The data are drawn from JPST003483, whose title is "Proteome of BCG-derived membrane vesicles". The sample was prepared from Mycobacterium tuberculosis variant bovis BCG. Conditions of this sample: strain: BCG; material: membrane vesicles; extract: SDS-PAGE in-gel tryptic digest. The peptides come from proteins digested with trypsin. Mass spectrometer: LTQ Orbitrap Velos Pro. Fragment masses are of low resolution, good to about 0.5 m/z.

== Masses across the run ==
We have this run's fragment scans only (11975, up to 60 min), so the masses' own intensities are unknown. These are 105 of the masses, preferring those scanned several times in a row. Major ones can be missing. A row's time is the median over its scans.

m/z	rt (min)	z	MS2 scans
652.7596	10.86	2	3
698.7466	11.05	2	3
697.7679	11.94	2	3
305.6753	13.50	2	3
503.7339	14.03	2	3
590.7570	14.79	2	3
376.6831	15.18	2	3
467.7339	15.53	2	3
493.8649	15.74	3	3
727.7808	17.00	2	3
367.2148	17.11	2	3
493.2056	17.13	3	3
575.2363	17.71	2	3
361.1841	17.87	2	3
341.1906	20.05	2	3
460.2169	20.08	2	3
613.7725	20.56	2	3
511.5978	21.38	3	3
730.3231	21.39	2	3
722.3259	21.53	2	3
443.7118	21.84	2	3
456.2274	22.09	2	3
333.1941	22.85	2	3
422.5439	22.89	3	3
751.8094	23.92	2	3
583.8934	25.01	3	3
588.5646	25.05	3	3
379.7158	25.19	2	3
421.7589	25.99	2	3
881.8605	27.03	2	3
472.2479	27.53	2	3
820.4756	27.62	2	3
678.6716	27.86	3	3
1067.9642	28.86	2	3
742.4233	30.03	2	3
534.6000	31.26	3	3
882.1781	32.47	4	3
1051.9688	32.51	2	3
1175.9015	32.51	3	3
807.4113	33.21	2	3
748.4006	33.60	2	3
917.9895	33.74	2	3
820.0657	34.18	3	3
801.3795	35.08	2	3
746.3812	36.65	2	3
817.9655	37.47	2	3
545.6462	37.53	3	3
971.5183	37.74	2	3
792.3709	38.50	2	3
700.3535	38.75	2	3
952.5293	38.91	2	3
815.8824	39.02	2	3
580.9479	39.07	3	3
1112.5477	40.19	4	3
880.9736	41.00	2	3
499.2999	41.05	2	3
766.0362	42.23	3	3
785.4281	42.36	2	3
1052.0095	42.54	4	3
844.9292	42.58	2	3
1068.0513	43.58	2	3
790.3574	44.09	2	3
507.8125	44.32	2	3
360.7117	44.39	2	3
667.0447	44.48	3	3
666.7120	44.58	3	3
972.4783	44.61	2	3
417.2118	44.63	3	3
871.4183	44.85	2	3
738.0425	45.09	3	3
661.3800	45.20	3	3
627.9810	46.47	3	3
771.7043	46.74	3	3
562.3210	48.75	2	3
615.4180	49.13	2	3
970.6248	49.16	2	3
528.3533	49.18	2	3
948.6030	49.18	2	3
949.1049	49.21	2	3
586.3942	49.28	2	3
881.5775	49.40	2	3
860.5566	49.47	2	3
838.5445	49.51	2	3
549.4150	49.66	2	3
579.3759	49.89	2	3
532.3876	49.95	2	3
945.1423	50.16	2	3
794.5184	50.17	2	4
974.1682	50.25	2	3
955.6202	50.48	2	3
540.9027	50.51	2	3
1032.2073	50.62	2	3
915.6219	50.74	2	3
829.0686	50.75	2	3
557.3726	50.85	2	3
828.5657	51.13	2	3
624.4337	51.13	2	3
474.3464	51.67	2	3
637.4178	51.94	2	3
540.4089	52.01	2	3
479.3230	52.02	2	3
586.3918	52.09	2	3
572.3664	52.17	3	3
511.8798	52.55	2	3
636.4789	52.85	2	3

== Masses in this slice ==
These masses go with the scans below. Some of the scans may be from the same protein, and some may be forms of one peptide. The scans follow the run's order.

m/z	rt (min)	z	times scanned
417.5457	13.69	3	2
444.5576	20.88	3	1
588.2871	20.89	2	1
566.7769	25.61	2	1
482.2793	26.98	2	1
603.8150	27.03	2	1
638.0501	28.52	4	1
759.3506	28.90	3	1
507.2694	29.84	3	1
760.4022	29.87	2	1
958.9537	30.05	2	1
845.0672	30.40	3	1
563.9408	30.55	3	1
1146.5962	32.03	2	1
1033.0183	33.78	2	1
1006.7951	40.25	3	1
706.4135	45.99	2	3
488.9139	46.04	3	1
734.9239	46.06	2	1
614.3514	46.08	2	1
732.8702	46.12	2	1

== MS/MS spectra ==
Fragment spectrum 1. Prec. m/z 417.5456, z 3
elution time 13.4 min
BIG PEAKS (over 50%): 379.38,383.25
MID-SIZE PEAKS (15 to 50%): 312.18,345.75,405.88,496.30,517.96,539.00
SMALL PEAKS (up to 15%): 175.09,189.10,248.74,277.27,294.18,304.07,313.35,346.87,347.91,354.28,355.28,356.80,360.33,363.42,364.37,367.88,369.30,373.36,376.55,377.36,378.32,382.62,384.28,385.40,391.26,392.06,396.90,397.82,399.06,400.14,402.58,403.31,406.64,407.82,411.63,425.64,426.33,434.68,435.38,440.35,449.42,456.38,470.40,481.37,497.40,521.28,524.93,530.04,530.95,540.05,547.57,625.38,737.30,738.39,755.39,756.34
Assigned peaks: -
Rank 1: none found

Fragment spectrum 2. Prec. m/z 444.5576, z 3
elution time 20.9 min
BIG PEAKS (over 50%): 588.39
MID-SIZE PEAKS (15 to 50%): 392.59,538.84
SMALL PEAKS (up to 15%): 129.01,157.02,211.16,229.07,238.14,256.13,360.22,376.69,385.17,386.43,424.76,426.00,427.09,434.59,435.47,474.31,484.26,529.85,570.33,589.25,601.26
Assigned peaks: 588.39 y(10)++, 538.84 y(9)++, 392.59 y(10)+++, 474.31 y(8)++, 424.76 y(7)++, 157.02 b(2)+, 256.13 b(3)+, 129.01 a(2)+, 385.17 b(4)+
Rank 1: GVVEVEEDSRGR
Conf.: 99%
From: DNA gyrase subunit A (gyrA, P9WG47)

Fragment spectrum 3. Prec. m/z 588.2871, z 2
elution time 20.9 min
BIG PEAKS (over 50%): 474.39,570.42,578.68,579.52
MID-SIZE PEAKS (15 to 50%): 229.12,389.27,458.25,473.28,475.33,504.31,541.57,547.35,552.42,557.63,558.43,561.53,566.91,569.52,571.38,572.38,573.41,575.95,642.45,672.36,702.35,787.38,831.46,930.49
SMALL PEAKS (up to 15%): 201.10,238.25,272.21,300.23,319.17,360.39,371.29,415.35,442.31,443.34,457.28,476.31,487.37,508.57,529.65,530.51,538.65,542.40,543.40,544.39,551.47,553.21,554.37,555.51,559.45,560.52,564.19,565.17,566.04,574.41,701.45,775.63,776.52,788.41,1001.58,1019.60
Assigned peaks: 474.39 y(8)++, 579.52 prec-H2O++, 229.12 b(2)+, 702.35 y(6)-NH3+, 458.25 y(4)-NH3+, 701.45 b(6)+ or y(6)-H2O+, 457.28 b(4)+, 360.39 y(6)++, 201.10 a(2)+, 300.23 a(3)+, 1001.58 b(9)+, 529.65 y(9)-H2O++, 371.29 y(3)-NH3+
Rank 1: VEVEEDSRGR
Conf.: 99%
From: DNA gyrase subunit A (gyrA, P9WG47)

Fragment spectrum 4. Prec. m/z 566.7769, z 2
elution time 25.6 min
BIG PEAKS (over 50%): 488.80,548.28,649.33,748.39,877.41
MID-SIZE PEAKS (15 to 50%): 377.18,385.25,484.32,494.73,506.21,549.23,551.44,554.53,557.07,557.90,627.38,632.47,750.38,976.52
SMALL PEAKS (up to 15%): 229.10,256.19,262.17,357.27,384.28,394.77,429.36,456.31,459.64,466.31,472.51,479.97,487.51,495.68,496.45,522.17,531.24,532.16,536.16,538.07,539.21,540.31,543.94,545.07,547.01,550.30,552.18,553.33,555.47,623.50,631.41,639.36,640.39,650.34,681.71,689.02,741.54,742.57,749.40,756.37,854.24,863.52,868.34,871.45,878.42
Relative to scan 2, the neutral mass is about 199.11 Da lighter. The peaks in common include that scan's b(3)+ and b(4)+. Shifted by that mass, divided by the ion's charge: that scan's y(10)++ to 488.80 (y(8)++ here).
Assigned peaks: 649.33 y(5)+, 488.80 y(8)++, 748.39 y(6)+, 877.41 y(7)+, 484.32 b(5)+, 506.21 y(4)+, 627.38 b(6)+, 385.25 b(4)+, 976.52 y(8)+, 377.18 y(3)+, 262.17 y(2)+, 756.37 b(7)+, 749.40 y(6)+ M+1, 871.45 b(8)+, 650.34 y(5)+ M+1, 256.19 b(3)+, 466.31 b(5)-H2O+, 878.42 y(7)+ M+1, 456.31 a(5)+, 357.27 a(4)+
Rank 1: GVVEVE[Methyl]EDSR
Conf.: 90%
From: DNA gyrase subunit A (gyrA, P9WG47)

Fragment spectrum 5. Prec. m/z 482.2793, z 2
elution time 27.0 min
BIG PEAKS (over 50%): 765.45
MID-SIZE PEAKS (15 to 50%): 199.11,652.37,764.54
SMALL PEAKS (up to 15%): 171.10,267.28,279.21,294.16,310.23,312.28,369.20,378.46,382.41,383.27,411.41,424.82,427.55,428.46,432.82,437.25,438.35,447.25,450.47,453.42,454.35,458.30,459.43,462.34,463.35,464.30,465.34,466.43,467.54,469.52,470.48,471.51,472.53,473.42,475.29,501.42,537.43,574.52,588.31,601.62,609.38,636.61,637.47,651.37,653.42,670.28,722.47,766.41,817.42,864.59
Assigned peaks: 765.45 y(6)+, 199.11 b(2)+, 652.37 y(5)+, 766.41 y(6)+ M+1, 171.10 a(2)+, 383.27 y(6)++, 473.42 prec-H2O++, 432.82 y(7)++, 312.28 b(3)+, 653.42 y(5)+ M+1, 864.59 y(7)+
Rank 1: VVIN[Deamidated]NLYK
Conf.: 95%
From: DNA gyrase subunit A (gyrA, P9WG47)

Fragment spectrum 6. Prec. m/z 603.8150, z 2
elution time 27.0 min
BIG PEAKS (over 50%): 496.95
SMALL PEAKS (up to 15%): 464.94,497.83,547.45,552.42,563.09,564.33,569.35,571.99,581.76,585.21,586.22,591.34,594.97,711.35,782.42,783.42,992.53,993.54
Assigned peaks: 496.95 y(8)++, 594.97 prec-H2O++, 992.53 y(8)+, 782.42 y(6)+, 993.54 y(8)+ M+1, 711.35 y(5)+, 783.42 y(6)+ M+1
Rank 1: LTPLAM[Oxidation]EM[Oxidation]LR
Conf.: 99%
From: DNA gyrase subunit A (gyrA, P9WG47)

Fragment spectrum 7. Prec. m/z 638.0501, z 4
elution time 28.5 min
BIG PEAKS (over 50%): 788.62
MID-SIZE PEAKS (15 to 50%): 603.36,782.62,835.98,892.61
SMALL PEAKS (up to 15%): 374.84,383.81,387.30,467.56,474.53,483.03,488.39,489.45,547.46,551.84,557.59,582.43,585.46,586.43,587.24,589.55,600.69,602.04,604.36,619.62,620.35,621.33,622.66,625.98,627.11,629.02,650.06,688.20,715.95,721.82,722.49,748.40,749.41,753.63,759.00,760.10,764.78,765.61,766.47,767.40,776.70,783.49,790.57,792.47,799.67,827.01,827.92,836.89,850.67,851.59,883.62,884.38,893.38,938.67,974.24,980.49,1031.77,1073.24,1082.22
Assigned peaks: 788.62 y(21)+++, 892.61 b(17)++, 835.98 b(16)++, 603.36 y(5)+, 883.62 b(17)-H2O++, 827.01 b(16)-H2O++, 721.82 b(20)+++ or y(19)+++, 766.47 y(6)+, 767.40 y(6)+ M+1, 604.36 y(5)+ M+1
Rank 1: SVAETM[Oxidation]GNYHPHGDASIYDTLVR
Conf.: 99%
From: a variant or close relative of DNA gyrase subunit A (gyrA, P9WG47)

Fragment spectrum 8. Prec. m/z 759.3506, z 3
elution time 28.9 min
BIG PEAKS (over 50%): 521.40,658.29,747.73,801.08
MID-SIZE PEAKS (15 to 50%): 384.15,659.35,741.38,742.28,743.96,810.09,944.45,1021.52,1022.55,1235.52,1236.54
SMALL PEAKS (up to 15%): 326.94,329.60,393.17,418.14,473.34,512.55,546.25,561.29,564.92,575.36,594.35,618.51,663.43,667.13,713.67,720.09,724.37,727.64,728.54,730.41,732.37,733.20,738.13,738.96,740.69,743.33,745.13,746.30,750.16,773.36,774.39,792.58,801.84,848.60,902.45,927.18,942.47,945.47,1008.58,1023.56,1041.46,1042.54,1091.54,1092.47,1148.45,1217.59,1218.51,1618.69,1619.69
Assigned peaks: 658.29 y(6)+, 521.40 y(10)++, 801.08 b(16)-H2O++, 1235.52 b(12)+, 1236.54 b(12)+ M+1, 659.35 y(6)+ M+1, 944.45 y(9)+ or b(9)+, 810.09 b(16)++, 1041.46 y(10)+, 773.36 y(7)+ or b(7)+, 329.60 y(6)++, 1218.51 b(12)-NH3+, 1091.54 b(10)+, 942.47 b(19)++, 561.29 y(5)+, 902.45 y(18)++, 1217.59 b(12)-H2O+, 564.92 y(11)++, 1148.45 b(11)+, 1008.58 y(20)++, 1618.69 b(16)+, 393.17 y(3)+, 618.51 b(12)++, 1092.47 b(10)+ M+1, 473.34 b(4)+
Rank 1: YPLVDGQGNFGSPGNDPPAAM[Oxidation]R
Conf.: 90%
From: DNA gyrase subunit A (gyrA, P9WG47)

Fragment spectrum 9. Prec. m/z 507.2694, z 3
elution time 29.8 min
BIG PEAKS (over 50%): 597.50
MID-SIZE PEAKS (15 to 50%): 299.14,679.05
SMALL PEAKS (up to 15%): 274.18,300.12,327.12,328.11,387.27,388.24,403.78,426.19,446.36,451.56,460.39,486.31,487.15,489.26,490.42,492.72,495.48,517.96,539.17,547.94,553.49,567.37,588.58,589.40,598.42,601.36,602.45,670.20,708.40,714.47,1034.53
Assigned peaks: 597.50 y(10)++, 299.14 a(2)+, 679.05 y(11)++, 327.12 b(2)+, 547.94 y(9)++, 601.36 y(5)+, 588.58 y(10)-H2O++, 486.31 y(4)+, 387.27 y(3)+, 490.42 y(8)++, 487.15 y(4)+ M+1, 602.45 y(5)+ M+1, 517.96 b(8)++, 714.47 y(6)+, 460.39 b(7)++, 567.37 b(9)++, 274.18 y(2)+, 426.19 b(3)+, 1034.53 b(8)+, 388.24 y(3)+ M+1
Rank 1: YYVDHQLDVIVR
Conf.: 99%
From: DNA gyrase subunit A (gyrA, P9WG47)

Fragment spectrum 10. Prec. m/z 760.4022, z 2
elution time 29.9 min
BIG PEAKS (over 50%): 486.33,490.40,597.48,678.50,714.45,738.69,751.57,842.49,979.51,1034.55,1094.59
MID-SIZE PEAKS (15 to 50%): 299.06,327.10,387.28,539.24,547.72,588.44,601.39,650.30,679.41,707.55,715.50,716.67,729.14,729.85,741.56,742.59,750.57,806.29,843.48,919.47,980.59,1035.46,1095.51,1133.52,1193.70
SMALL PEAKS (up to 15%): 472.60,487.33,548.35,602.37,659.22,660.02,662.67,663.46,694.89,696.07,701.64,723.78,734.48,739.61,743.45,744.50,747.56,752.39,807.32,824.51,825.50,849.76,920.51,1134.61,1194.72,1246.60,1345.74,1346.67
Same neutral mass as scan 9, at another charge and at about the same time. Recurring here: that scan's b(8)+, y(3)+, y(4)+, y(5)+, y(6)+, y(8)++, y(9)++ and y(10)++.
Assigned peaks: 486.33 y(4)+, 842.49 y(7)+, 751.57 prec-H2O++, 714.45 y(6)+, 597.48 y(10)++, 1034.55 b(8)+, 1094.59 y(9)+, 979.51 y(8)+, 490.40 y(8)++, 601.39 y(5)+, 299.06 a(2)+, 843.48 y(7)+ M+1, 1095.51 y(9)+ M+1, 806.29 b(6)+, 980.59 y(8)+ M+1, 1193.70 y(10)+, 715.50 y(6)+ M+1, 1035.46 b(8)+ M+1, 650.30 a(5)+, 327.10 b(2)+, 547.72 y(9)++, 387.28 y(3)+, 919.47 b(7)+, 1133.52 b(9)+, 487.33 y(4)+ M+1, 1194.72 y(10)+ M+1, 807.32 b(6)+ M+1, 825.50 y(7)-NH3+, 1246.60 b(10)+, 1134.61 b(9)+ M+1, 920.51 b(7)+ M+1, 824.51 y(7)-H2O+, 1345.74 b(11)+, 1346.67 b(11)+ M+1, 602.37 y(5)+ M+1
Rank 1: YYVDHQLDVIVR
Conf.: 99%
From: DNA gyrase subunit A (gyrA, P9WG47)

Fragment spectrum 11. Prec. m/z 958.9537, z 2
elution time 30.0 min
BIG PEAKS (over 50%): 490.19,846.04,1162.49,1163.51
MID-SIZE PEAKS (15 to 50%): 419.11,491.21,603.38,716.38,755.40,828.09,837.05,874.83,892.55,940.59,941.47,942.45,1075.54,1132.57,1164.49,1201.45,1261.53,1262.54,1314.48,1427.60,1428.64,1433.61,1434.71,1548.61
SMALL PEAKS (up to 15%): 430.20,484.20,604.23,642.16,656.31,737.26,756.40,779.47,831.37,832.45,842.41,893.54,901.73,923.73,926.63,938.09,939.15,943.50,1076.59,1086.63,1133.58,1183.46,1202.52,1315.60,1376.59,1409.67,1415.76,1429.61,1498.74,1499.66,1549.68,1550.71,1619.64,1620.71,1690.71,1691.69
Assigned peaks: 1162.49 y(10)+, 846.04 y(16)++, 490.19 y(4)+, 1163.51 y(10)+ M+1, 603.38 y(5)+, 1433.61 y(13)+, 892.55 b(17)++, 1427.60 b(14)+, 755.40 b(8)+, 1075.54 y(9)+, 419.11 y(3)+, 1261.53 y(11)+, 1548.61 y(14)+, 1428.64 b(14)+ M+1, 1314.48 b(13)+, 828.09 b(16)++, 1262.54 y(11)+ M+1, 716.38 y(6)+, 1434.71 y(13)+ M+1, 1201.45 b(12)+, 491.21 y(4)+ M+1, 831.37 y(7)+, 656.31 b(7)+, 1315.60 b(13)+ M+1, 1619.64 y(15)+, 1549.68 y(14)+ M+1, 1690.71 y(16)+, 1076.59 y(9)+ M+1, 604.23 y(5)+ M+1, 756.40 b(8)+ M+1, 484.20 b(5)+, 1409.67 b(14)-H2O+, 1620.71 y(15)+ M+1, 1376.59 y(12)+, 1498.74 b(15)+, 842.41 b(9)+, 1691.69 y(16)+ M+1, 1202.52 b(12)+ M+1, 832.45 y(7)+ M+1, 1183.46 b(12)-H2O+, 1499.66 b(15)+ M+1, 737.26 b(8)-H2O+
Rank 1: IIAADGDVSDEDLIARED
Conf.: 99%
From: DNA gyrase subunit A (gyrA, P9WG47)

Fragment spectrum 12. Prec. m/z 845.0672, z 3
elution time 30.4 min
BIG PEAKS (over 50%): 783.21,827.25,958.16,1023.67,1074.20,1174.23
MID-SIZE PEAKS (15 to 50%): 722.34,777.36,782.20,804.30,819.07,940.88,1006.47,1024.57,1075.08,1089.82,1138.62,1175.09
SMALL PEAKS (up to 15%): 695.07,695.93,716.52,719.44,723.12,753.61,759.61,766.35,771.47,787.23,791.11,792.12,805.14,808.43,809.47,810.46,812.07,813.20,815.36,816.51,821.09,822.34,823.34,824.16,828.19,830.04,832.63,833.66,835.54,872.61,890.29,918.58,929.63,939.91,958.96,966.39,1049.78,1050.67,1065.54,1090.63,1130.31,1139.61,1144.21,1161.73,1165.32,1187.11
Assigned peaks: 783.21 y(21)+++, 1074.20 y(19)++ or b(20)++, 1174.23 y(21)++, 958.16 y(17)++, 1023.67 y(18)++ or b(19)++, 1138.62 y(20)++, 722.34 y(13)++, 791.11 y(14)++, 929.63 y(16)++, 966.39 y(8)+ or b(18)++, 872.61 y(15)++, 766.35 y(6)+
Rank 1: SVAETMGNYHPHGDASIYDTLVR
Conf.: 99%
From: a variant or close relative of DNA gyrase subunit A (gyrA, P9WG47)

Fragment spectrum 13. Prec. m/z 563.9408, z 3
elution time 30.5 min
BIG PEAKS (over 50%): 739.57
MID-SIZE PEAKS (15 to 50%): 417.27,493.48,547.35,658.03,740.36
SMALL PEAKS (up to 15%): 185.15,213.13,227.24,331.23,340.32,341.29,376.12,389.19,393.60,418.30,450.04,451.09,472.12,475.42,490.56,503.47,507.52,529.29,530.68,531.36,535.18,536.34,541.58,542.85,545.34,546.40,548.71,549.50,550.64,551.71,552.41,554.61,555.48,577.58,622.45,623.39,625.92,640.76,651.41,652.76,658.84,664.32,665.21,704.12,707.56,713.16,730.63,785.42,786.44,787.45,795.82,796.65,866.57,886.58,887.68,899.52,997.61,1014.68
Assigned peaks: 739.57 y(12)++, 493.48 y(12)+++, 658.03 y(11)++, 622.45 y(10)++, 548.71 y(9)++, 213.13 b(2)+, 185.15 a(2)+, 795.82 y(13)++, 376.12 b(3)+
Rank 1: VLYAM[Oxidation]FDSGFRPDR
Conf.: 99%
From: DNA gyrase subunit A (gyrA, P9WG47)

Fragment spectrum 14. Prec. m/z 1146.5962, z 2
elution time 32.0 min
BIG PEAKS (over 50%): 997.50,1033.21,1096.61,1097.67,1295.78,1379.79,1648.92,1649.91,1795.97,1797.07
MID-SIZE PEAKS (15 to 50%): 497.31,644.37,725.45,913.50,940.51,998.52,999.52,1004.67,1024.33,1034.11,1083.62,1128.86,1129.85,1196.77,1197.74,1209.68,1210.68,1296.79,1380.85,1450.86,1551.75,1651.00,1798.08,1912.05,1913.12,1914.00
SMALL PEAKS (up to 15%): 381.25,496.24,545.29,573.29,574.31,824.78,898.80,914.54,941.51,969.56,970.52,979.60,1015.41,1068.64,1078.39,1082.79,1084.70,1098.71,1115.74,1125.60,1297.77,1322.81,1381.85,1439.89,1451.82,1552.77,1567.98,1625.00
Assigned peaks: 997.50 y(10)+, 1649.91 y(17)+ M+1, 1648.92 y(17)+, 1033.21 y(21)++, 1096.61 y(11)+, 1097.67 y(11)+ M+1, 1795.97 y(18)+, 1379.79 y(14)+, 1295.78 b(13)+, 1209.68 y(12)+, 1196.77 b(12)+, 998.52 y(10)+ M+1, 1380.85 y(14)+ M+1, 1296.79 b(13)+ M+1, 497.31 b(5)+, 1083.62 b(11)+, 1913.12 b(20)+ M+1, 644.37 b(6)+, 913.50 b(9)+, 1210.68 y(12)+ M+1, 1197.74 b(12)+ M+1, 1450.86 y(15)+, 1912.05 b(20)+, 725.45 y(7)+, 1004.67 y(20)++, 940.51 y(9)+, 1551.75 y(16)+, 898.80 y(18)++, 1451.82 y(15)+ M+1, 970.52 b(10)+, 1084.70 b(11)+ M+1, 1552.77 y(16)+ M+1, 914.54 b(9)+ M+1, 1322.81 y(13)+, 1567.98 b(16)+, 941.51 y(9)+ M+1, 1439.89 b(15)+, 381.25 y(3)+, 1625.00 b(17)+, 496.24 y(4)+
Rank 1: VKGPDFPTAGLIVGSQGTADAYK
Conf.: 99%
From: DNA gyrase subunit A (gyrA, P9WG47)

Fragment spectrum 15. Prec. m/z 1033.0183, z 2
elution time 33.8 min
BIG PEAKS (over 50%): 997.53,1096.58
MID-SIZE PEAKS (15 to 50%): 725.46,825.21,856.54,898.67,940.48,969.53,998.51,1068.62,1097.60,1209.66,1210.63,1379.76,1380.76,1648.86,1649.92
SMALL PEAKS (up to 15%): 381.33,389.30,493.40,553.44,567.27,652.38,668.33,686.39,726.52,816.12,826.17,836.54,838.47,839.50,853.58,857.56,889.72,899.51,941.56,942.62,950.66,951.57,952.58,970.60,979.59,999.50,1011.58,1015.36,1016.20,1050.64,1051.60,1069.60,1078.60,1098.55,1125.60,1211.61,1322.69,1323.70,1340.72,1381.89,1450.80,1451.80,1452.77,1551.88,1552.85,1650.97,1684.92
Compared with scan 14, the neutral mass is about 227.16 Da lighter. Recurring here: that scan's y(11)+, y(12)+, y(13)+, y(14)+, y(15)+, y(16)+, y(17)+ and y(18)++. Shifted by that mass: that scan's b(9)+ to 686.39 (b(7)+ here), b(11)+ to 856.54 (b(9)+ here), b(12)+ to 969.53 (b(10)+ here), b(13)+ to 1068.62 (b(11)+ here), b(16)+ to 1340.72 (b(14)+ here).
Assigned peaks: 997.53 y(10)+, 1096.58 y(11)+, 1379.76 y(14)+, 998.51 y(10)+ M+1, 825.21 y(17)++, 1209.66 y(12)+, 1097.60 y(11)+ M+1, 1648.86 y(17)+, 898.67 y(18)++, 1649.92 y(17)+ M+1, 1210.63 y(12)+ M+1, 969.53 b(10)+, 1068.62 b(11)+, 940.48 y(9)+, 856.54 b(9)+, 725.46 y(7)+ or b(8)-H2O+, 951.57 b(10)-H2O+, 686.39 b(7)+, 838.47 b(9)-H2O+, 970.60 b(10)+ M+1, 1069.60 b(11)+ M+1, 1322.69 y(13)+, 1450.80 y(15)+, 941.56 y(9)+ M+1, 816.12 y(17)-H2O++, 1050.64 b(11)-H2O+, 1125.60 b(12)+, 853.58 y(8)+, 1551.88 y(16)+, 389.30 a(4)+, 1451.80 y(15)+ M+1, 979.59 y(10)-H2O+, 1684.92 b(18)+, 1340.72 b(14)+, 836.54 y(8)-NH3+, 567.27 y(5)+, 952.58 b(10)-H2O+ M+1, 839.50 b(9)-H2O+ M+1, 857.56 b(9)+ M+1, 1078.60 y(11)-H2O+, 381.33 y(3)+
Rank 1: GPDFPTAGLIVGSQGTADAYK
Conf.: 99%
From: DNA gyrase subunit A (gyrA, P9WG47)

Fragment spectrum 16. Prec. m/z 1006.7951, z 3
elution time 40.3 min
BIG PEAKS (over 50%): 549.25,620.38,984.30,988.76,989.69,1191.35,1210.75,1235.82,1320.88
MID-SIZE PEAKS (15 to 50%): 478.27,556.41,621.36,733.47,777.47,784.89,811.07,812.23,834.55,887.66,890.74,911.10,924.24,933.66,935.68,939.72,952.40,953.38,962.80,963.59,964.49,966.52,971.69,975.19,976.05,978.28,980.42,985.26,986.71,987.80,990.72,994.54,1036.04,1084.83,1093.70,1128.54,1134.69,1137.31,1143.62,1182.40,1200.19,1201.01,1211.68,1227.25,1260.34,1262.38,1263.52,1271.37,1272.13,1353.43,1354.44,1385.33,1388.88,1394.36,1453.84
Assigned peaks: 620.38 y(6)+, 1210.75 y(21)++, 1235.82 b(22)++, 1320.88 b(24)++, 549.25 y(5)+, 1200.19 b(21)++, 1260.34 y(22)++, 1137.31 y(20)++, 1271.37 b(23)++, 952.40 y(17)++, 963.59 y(9)+, 1394.36 b(25)++, 1143.62 b(20)++, 1388.88 y(25)++, 478.27 y(4)+, 733.47 y(7)+, 621.36 y(6)+ M+1, 834.55 y(8)+, 1353.43 y(24)++, 1385.33 b(25)-H2O++, 964.49 y(9)+ M+1, 887.66 y(16)++
Rank 1: ELADAVFWALENHDADEEETLAAVM[Oxidation]GR
Conf.: 99%
From: DNA gyrase subunit A (gyrA, P9WG47)

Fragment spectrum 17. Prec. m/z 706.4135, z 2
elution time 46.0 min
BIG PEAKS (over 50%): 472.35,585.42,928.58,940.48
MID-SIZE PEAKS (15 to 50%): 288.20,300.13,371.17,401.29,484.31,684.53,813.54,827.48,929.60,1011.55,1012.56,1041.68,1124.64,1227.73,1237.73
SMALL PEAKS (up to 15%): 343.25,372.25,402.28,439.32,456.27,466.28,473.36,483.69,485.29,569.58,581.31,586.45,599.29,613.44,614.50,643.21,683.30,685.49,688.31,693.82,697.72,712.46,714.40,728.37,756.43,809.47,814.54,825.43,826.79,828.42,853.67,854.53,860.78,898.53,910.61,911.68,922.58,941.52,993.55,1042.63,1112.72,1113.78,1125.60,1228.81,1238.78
Assigned peaks: 928.58 y(8)+, 472.35 y(4)+, 585.42 y(5)+, 940.48 b(9)+, 827.48 b(8)+, 1011.55 b(10)+, 401.29 y(3)+, 1124.64 b(11)+, 1041.68 y(9)+, 684.53 y(6)+, 929.60 y(8)+ M+1, 813.54 y(7)+, 1237.73 b(12)+, 484.31 b(5)+, 288.20 y(2)+, 371.17 b(4)+, 1227.73 y(11)+, 300.13 b(3)+, 1012.56 b(10)+ M+1, 941.52 b(9)+ M+1, 1238.78 b(12)+ M+1, 599.29 b(6)+, 1125.60 b(11)+ M+1, 473.36 y(4)+ M+1, 1112.72 y(10)+, 586.45 y(5)+ M+1, 728.37 b(7)+, 1042.63 y(9)+ M+1, 814.54 y(7)+ M+1, 828.42 b(8)+ M+1, 456.27 a(5)+, 809.47 b(8)-H2O+, 1228.81 y(11)+ M+1, 685.49 y(6)+ M+1, 910.61 y(8)-H2O+, 922.58 b(9)-H2O+, 485.29 b(5)+ M+1, 402.28 y(3)+ M+1, 1113.78 y(10)+ M+1, 993.55 b(10)-H2O+, 343.25 a(4)+, 614.50 y(11)++, 911.68 y(8)-H2O+ M+1, 466.28 b(5)-H2O+, 581.31 b(6)-H2O+, 372.25 b(4)+ M+1
Rank 1: ALDALDEVIALIR
Conf.: 99%
From: DNA gyrase subunit A (gyrA, P9WG47)

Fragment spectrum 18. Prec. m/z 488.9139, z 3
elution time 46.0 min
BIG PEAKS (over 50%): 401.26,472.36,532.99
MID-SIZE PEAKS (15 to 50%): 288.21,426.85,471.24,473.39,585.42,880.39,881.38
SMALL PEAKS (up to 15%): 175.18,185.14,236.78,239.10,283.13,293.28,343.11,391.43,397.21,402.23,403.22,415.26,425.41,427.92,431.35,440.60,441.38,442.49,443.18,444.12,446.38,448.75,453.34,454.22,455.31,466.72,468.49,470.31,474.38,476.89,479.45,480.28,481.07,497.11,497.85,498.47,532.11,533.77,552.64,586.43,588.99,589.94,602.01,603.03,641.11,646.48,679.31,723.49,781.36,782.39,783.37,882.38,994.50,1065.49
Compared with scan 17, the neutral mass is about 52.91 Da heavier. The peaks in common include that scan's y(2)+, y(3)+, y(4)+ and y(5)+. Moved by the same mass: that scan's b(7)+ to 781.36, b(8)+ to 880.39.
Assigned peaks: 472.36 y(4)+, 401.26 y(3)+, 532.99 b(10)++, 880.39 b(8)+, 473.39 y(4)+ M+1, 585.42 y(5)+, 288.21 y(2)+, 440.60 b(8)++, 497.11 b(9)++, 402.23 y(3)+ M+1, 586.43 y(5)+ M+1, 781.36 b(7)+, 185.14 b(2)+, 175.18 y(1)+
Rank 1: ALDALDEVIALIR plus an iron(III) ion in place of three protons (+52.911 Da), site not determined
Conf.: 90%
From: DNA gyrase subunit A (gyrA, P9WG47)

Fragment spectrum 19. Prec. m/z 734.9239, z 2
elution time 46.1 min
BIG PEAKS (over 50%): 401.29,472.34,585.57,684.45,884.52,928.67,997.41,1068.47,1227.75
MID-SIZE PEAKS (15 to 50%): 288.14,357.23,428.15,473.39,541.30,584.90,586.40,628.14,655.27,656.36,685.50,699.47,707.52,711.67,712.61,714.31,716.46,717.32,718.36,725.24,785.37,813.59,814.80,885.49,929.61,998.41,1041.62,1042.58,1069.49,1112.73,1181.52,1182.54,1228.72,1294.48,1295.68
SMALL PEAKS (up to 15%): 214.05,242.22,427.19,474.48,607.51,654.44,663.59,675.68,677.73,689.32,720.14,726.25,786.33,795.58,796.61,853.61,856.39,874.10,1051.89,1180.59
Relative to scan 17, this peptide measures about 57.02 Da heavier. The peaks in common include scan 17's y(4)+, y(5)+, y(6)+, y(7)+, y(8)+, y(9)+, y(10)+ and y(11)+. Shifted by that mass: scan 17's b(3)+ to 357.23, b(4)+ to 428.15, b(5)+ to 541.30, b(6)+ to 656.36, b(7)+ to 785.37.
Assigned peaks: 472.34 y(4)+, 997.41 b(9)+, 928.67 y(8)+, 1227.75 y(11)+, 401.29 y(3)+, 1068.47 b(10)+, 684.45 y(6)+, 585.57 y(5)+, 884.52 b(8)+, 428.15 b(4)+, 288.14 y(2)+, 929.61 y(8)+ M+1, 813.59 y(7)+, 1112.73 y(10)+, 1228.72 y(11)+ M+1, 1041.62 y(9)+, 1181.52 b(11)+, 541.30 b(5)+, 785.37 b(7)+, 1069.49 b(10)+ M+1, 656.36 b(6)+, 885.49 b(8)+ M+1, 685.50 y(6)+ M+1, 1182.54 b(11)+ M+1, 473.39 y(4)+ M+1, 998.41 b(9)+ M+1, 357.23 b(3)+, 586.40 y(5)+ M+1, 214.05 a(2)+, 786.33 b(7)+ M+1, 242.22 b(2)+, 795.58 y(7)-H2O+
Rank 1: [Carbamidomethyl]-ALDALDEVIALIR
Conf.: 75%
From: DNA gyrase subunit A (gyrA, P9WG47), if the peptide is right

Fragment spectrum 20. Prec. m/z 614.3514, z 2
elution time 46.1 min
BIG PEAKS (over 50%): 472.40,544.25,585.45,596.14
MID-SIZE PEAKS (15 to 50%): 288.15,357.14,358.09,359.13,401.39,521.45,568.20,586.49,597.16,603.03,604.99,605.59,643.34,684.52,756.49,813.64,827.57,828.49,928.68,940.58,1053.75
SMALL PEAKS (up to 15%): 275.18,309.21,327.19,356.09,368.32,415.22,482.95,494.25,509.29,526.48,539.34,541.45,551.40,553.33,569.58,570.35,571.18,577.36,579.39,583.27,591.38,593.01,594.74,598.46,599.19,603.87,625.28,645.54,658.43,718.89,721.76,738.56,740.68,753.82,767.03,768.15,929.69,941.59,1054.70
Against scan 17, the neutral mass is about 184.12 Da lighter. The peaks in common include scan 17's y(2)+, y(3)+, y(4)+, y(5)+, y(6)+, y(7)+ and y(8)+. Shifted by that mass: scan 17's b(6)+ to 415.22 (b(4)+ here), b(7)+ to 544.25 (b(5)+ here), b(8)+ to 643.34 (b(6)+ here), b(9)+ to 756.49 (b(7)+ here), b(10)+ to 827.57 (b(8)+ here).
Assigned peaks: 544.25 b(5)+, 585.45 y(5)+, 472.40 y(4)+, 928.68 y(8)+, 940.58 b(9)+, 401.39 y(3)+, 643.34 b(6)+, 756.49 b(7)+, 827.57 b(8)+, 586.49 y(5)+ M+1, 813.64 y(7)+, 521.45 y(9)++, 605.59 prec-H2O++, 684.52 y(6)+, 288.15 y(2)+, 1053.75 b(10)+, 415.22 b(4)+, 941.59 b(9)+ M+1, 1054.70 b(10)+ M+1, 929.69 y(8)+ M+1, 625.28 b(6)-H2O+, 526.48 b(5)-H2O+
Rank 1: DALDEVIALIR
Conf.: 99%
From: DNA gyrase subunit A (gyrA, P9WG47)

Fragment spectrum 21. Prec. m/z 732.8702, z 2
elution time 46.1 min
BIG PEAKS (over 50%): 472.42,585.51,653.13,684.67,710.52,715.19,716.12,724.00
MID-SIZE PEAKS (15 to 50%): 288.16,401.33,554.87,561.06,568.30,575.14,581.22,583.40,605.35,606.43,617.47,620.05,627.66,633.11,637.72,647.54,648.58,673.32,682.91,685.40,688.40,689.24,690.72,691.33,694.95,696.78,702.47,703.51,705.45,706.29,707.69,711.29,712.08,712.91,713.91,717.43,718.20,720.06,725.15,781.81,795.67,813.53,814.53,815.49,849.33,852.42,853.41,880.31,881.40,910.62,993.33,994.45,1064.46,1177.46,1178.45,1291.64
Same neutral mass as scan 18, in a different charge state and at about the same time. A modification may sit on another residue here, which would move the fragments between the two sites. Recurring here: that scan's b(8)+, y(2)+, y(3)+, y(4)+ and y(5)+.
Assigned peaks: 724.00 prec-H2O++, 472.42 y(4)+, 585.51 y(5)+, 684.67 y(6)+, 288.16 y(2)+, 1177.46 b(11)+, 880.31 b(8)+, 1064.46 b(10)+, 401.33 y(3)+, 881.40 b(8)+ M+1, 993.33 b(9)+, 568.30 y(5)-NH3+, 1178.45 b(11)+ M+1, 994.45 b(9)+ M+1, 813.53 y(7)+, 910.62 y(8)-H2O+
Rank 1: ALDALDEVIALIR + an iron(III) ion in place of three protons (+52.911 Da) (site open)
Conf.: 90%
From: DNA gyrase subunit A (gyrA, P9WG47)

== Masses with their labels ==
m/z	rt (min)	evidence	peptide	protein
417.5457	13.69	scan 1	not assigned	-
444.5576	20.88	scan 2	GVVEVEEDSRGR	gyrA
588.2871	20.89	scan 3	VEVEEDSRGR	gyrA
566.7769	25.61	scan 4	GVVEVE[Methyl]EDSR	gyrA
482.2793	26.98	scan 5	VVIN[Deamidated]NLYK	gyrA
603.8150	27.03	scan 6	LTPLAM[Oxidation]EM[Oxidation]LR	gyrA
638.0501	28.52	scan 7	SVAETM[Oxidation]GNYHPHGDASIYDTLVR	a variant or close relative of gyrA
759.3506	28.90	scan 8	YPLVDGQGNFGSPGNDPPAAM[Oxidation]R	gyrA
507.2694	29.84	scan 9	YYVDHQLDVIVR	gyrA
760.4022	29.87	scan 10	YYVDHQLDVIVR	gyrA
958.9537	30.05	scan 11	IIAADGDVSDEDLIARED	gyrA
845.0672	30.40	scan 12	SVAETMGNYHPHGDASIYDTLVR	a variant or close relative of gyrA
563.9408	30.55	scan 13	VLYAM[Oxidation]FDSGFRPDR	gyrA
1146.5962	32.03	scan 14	VKGPDFPTAGLIVGSQGTADAYK	gyrA
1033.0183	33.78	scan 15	GPDFPTAGLIVGSQGTADAYK	gyrA
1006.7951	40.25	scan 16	ELADAVFWALENHDADEEETLAAVM[Oxidation]GR	gyrA
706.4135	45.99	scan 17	ALDALDEVIALIR	gyrA
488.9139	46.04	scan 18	ALDALDEVIALIR and an iron(III) ion in place of three protons (+52.911 Da), position not fixed by the fragments	gyrA
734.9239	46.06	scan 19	[Carbamidomethyl]-ALDALDEVIALIR (uncertain)	gyrA, if the peptide is right
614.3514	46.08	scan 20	DALDEVIALIR	gyrA
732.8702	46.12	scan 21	ALDALDEVIALIR and an iron(III) ion in place of three protons (+52.911 Da), position not fixed by the fragments	gyrA

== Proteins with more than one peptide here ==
- Scans 2, 3, 4, 5, 6, 7, 8, 9, 10, 11, 12, 13, 14, 15, 16, 17, 18, 20 and 21: 15 peptides of DNA gyrase subunit A (gyrA, P9WG47) or of its close relatives. Scan 19 may belong here too.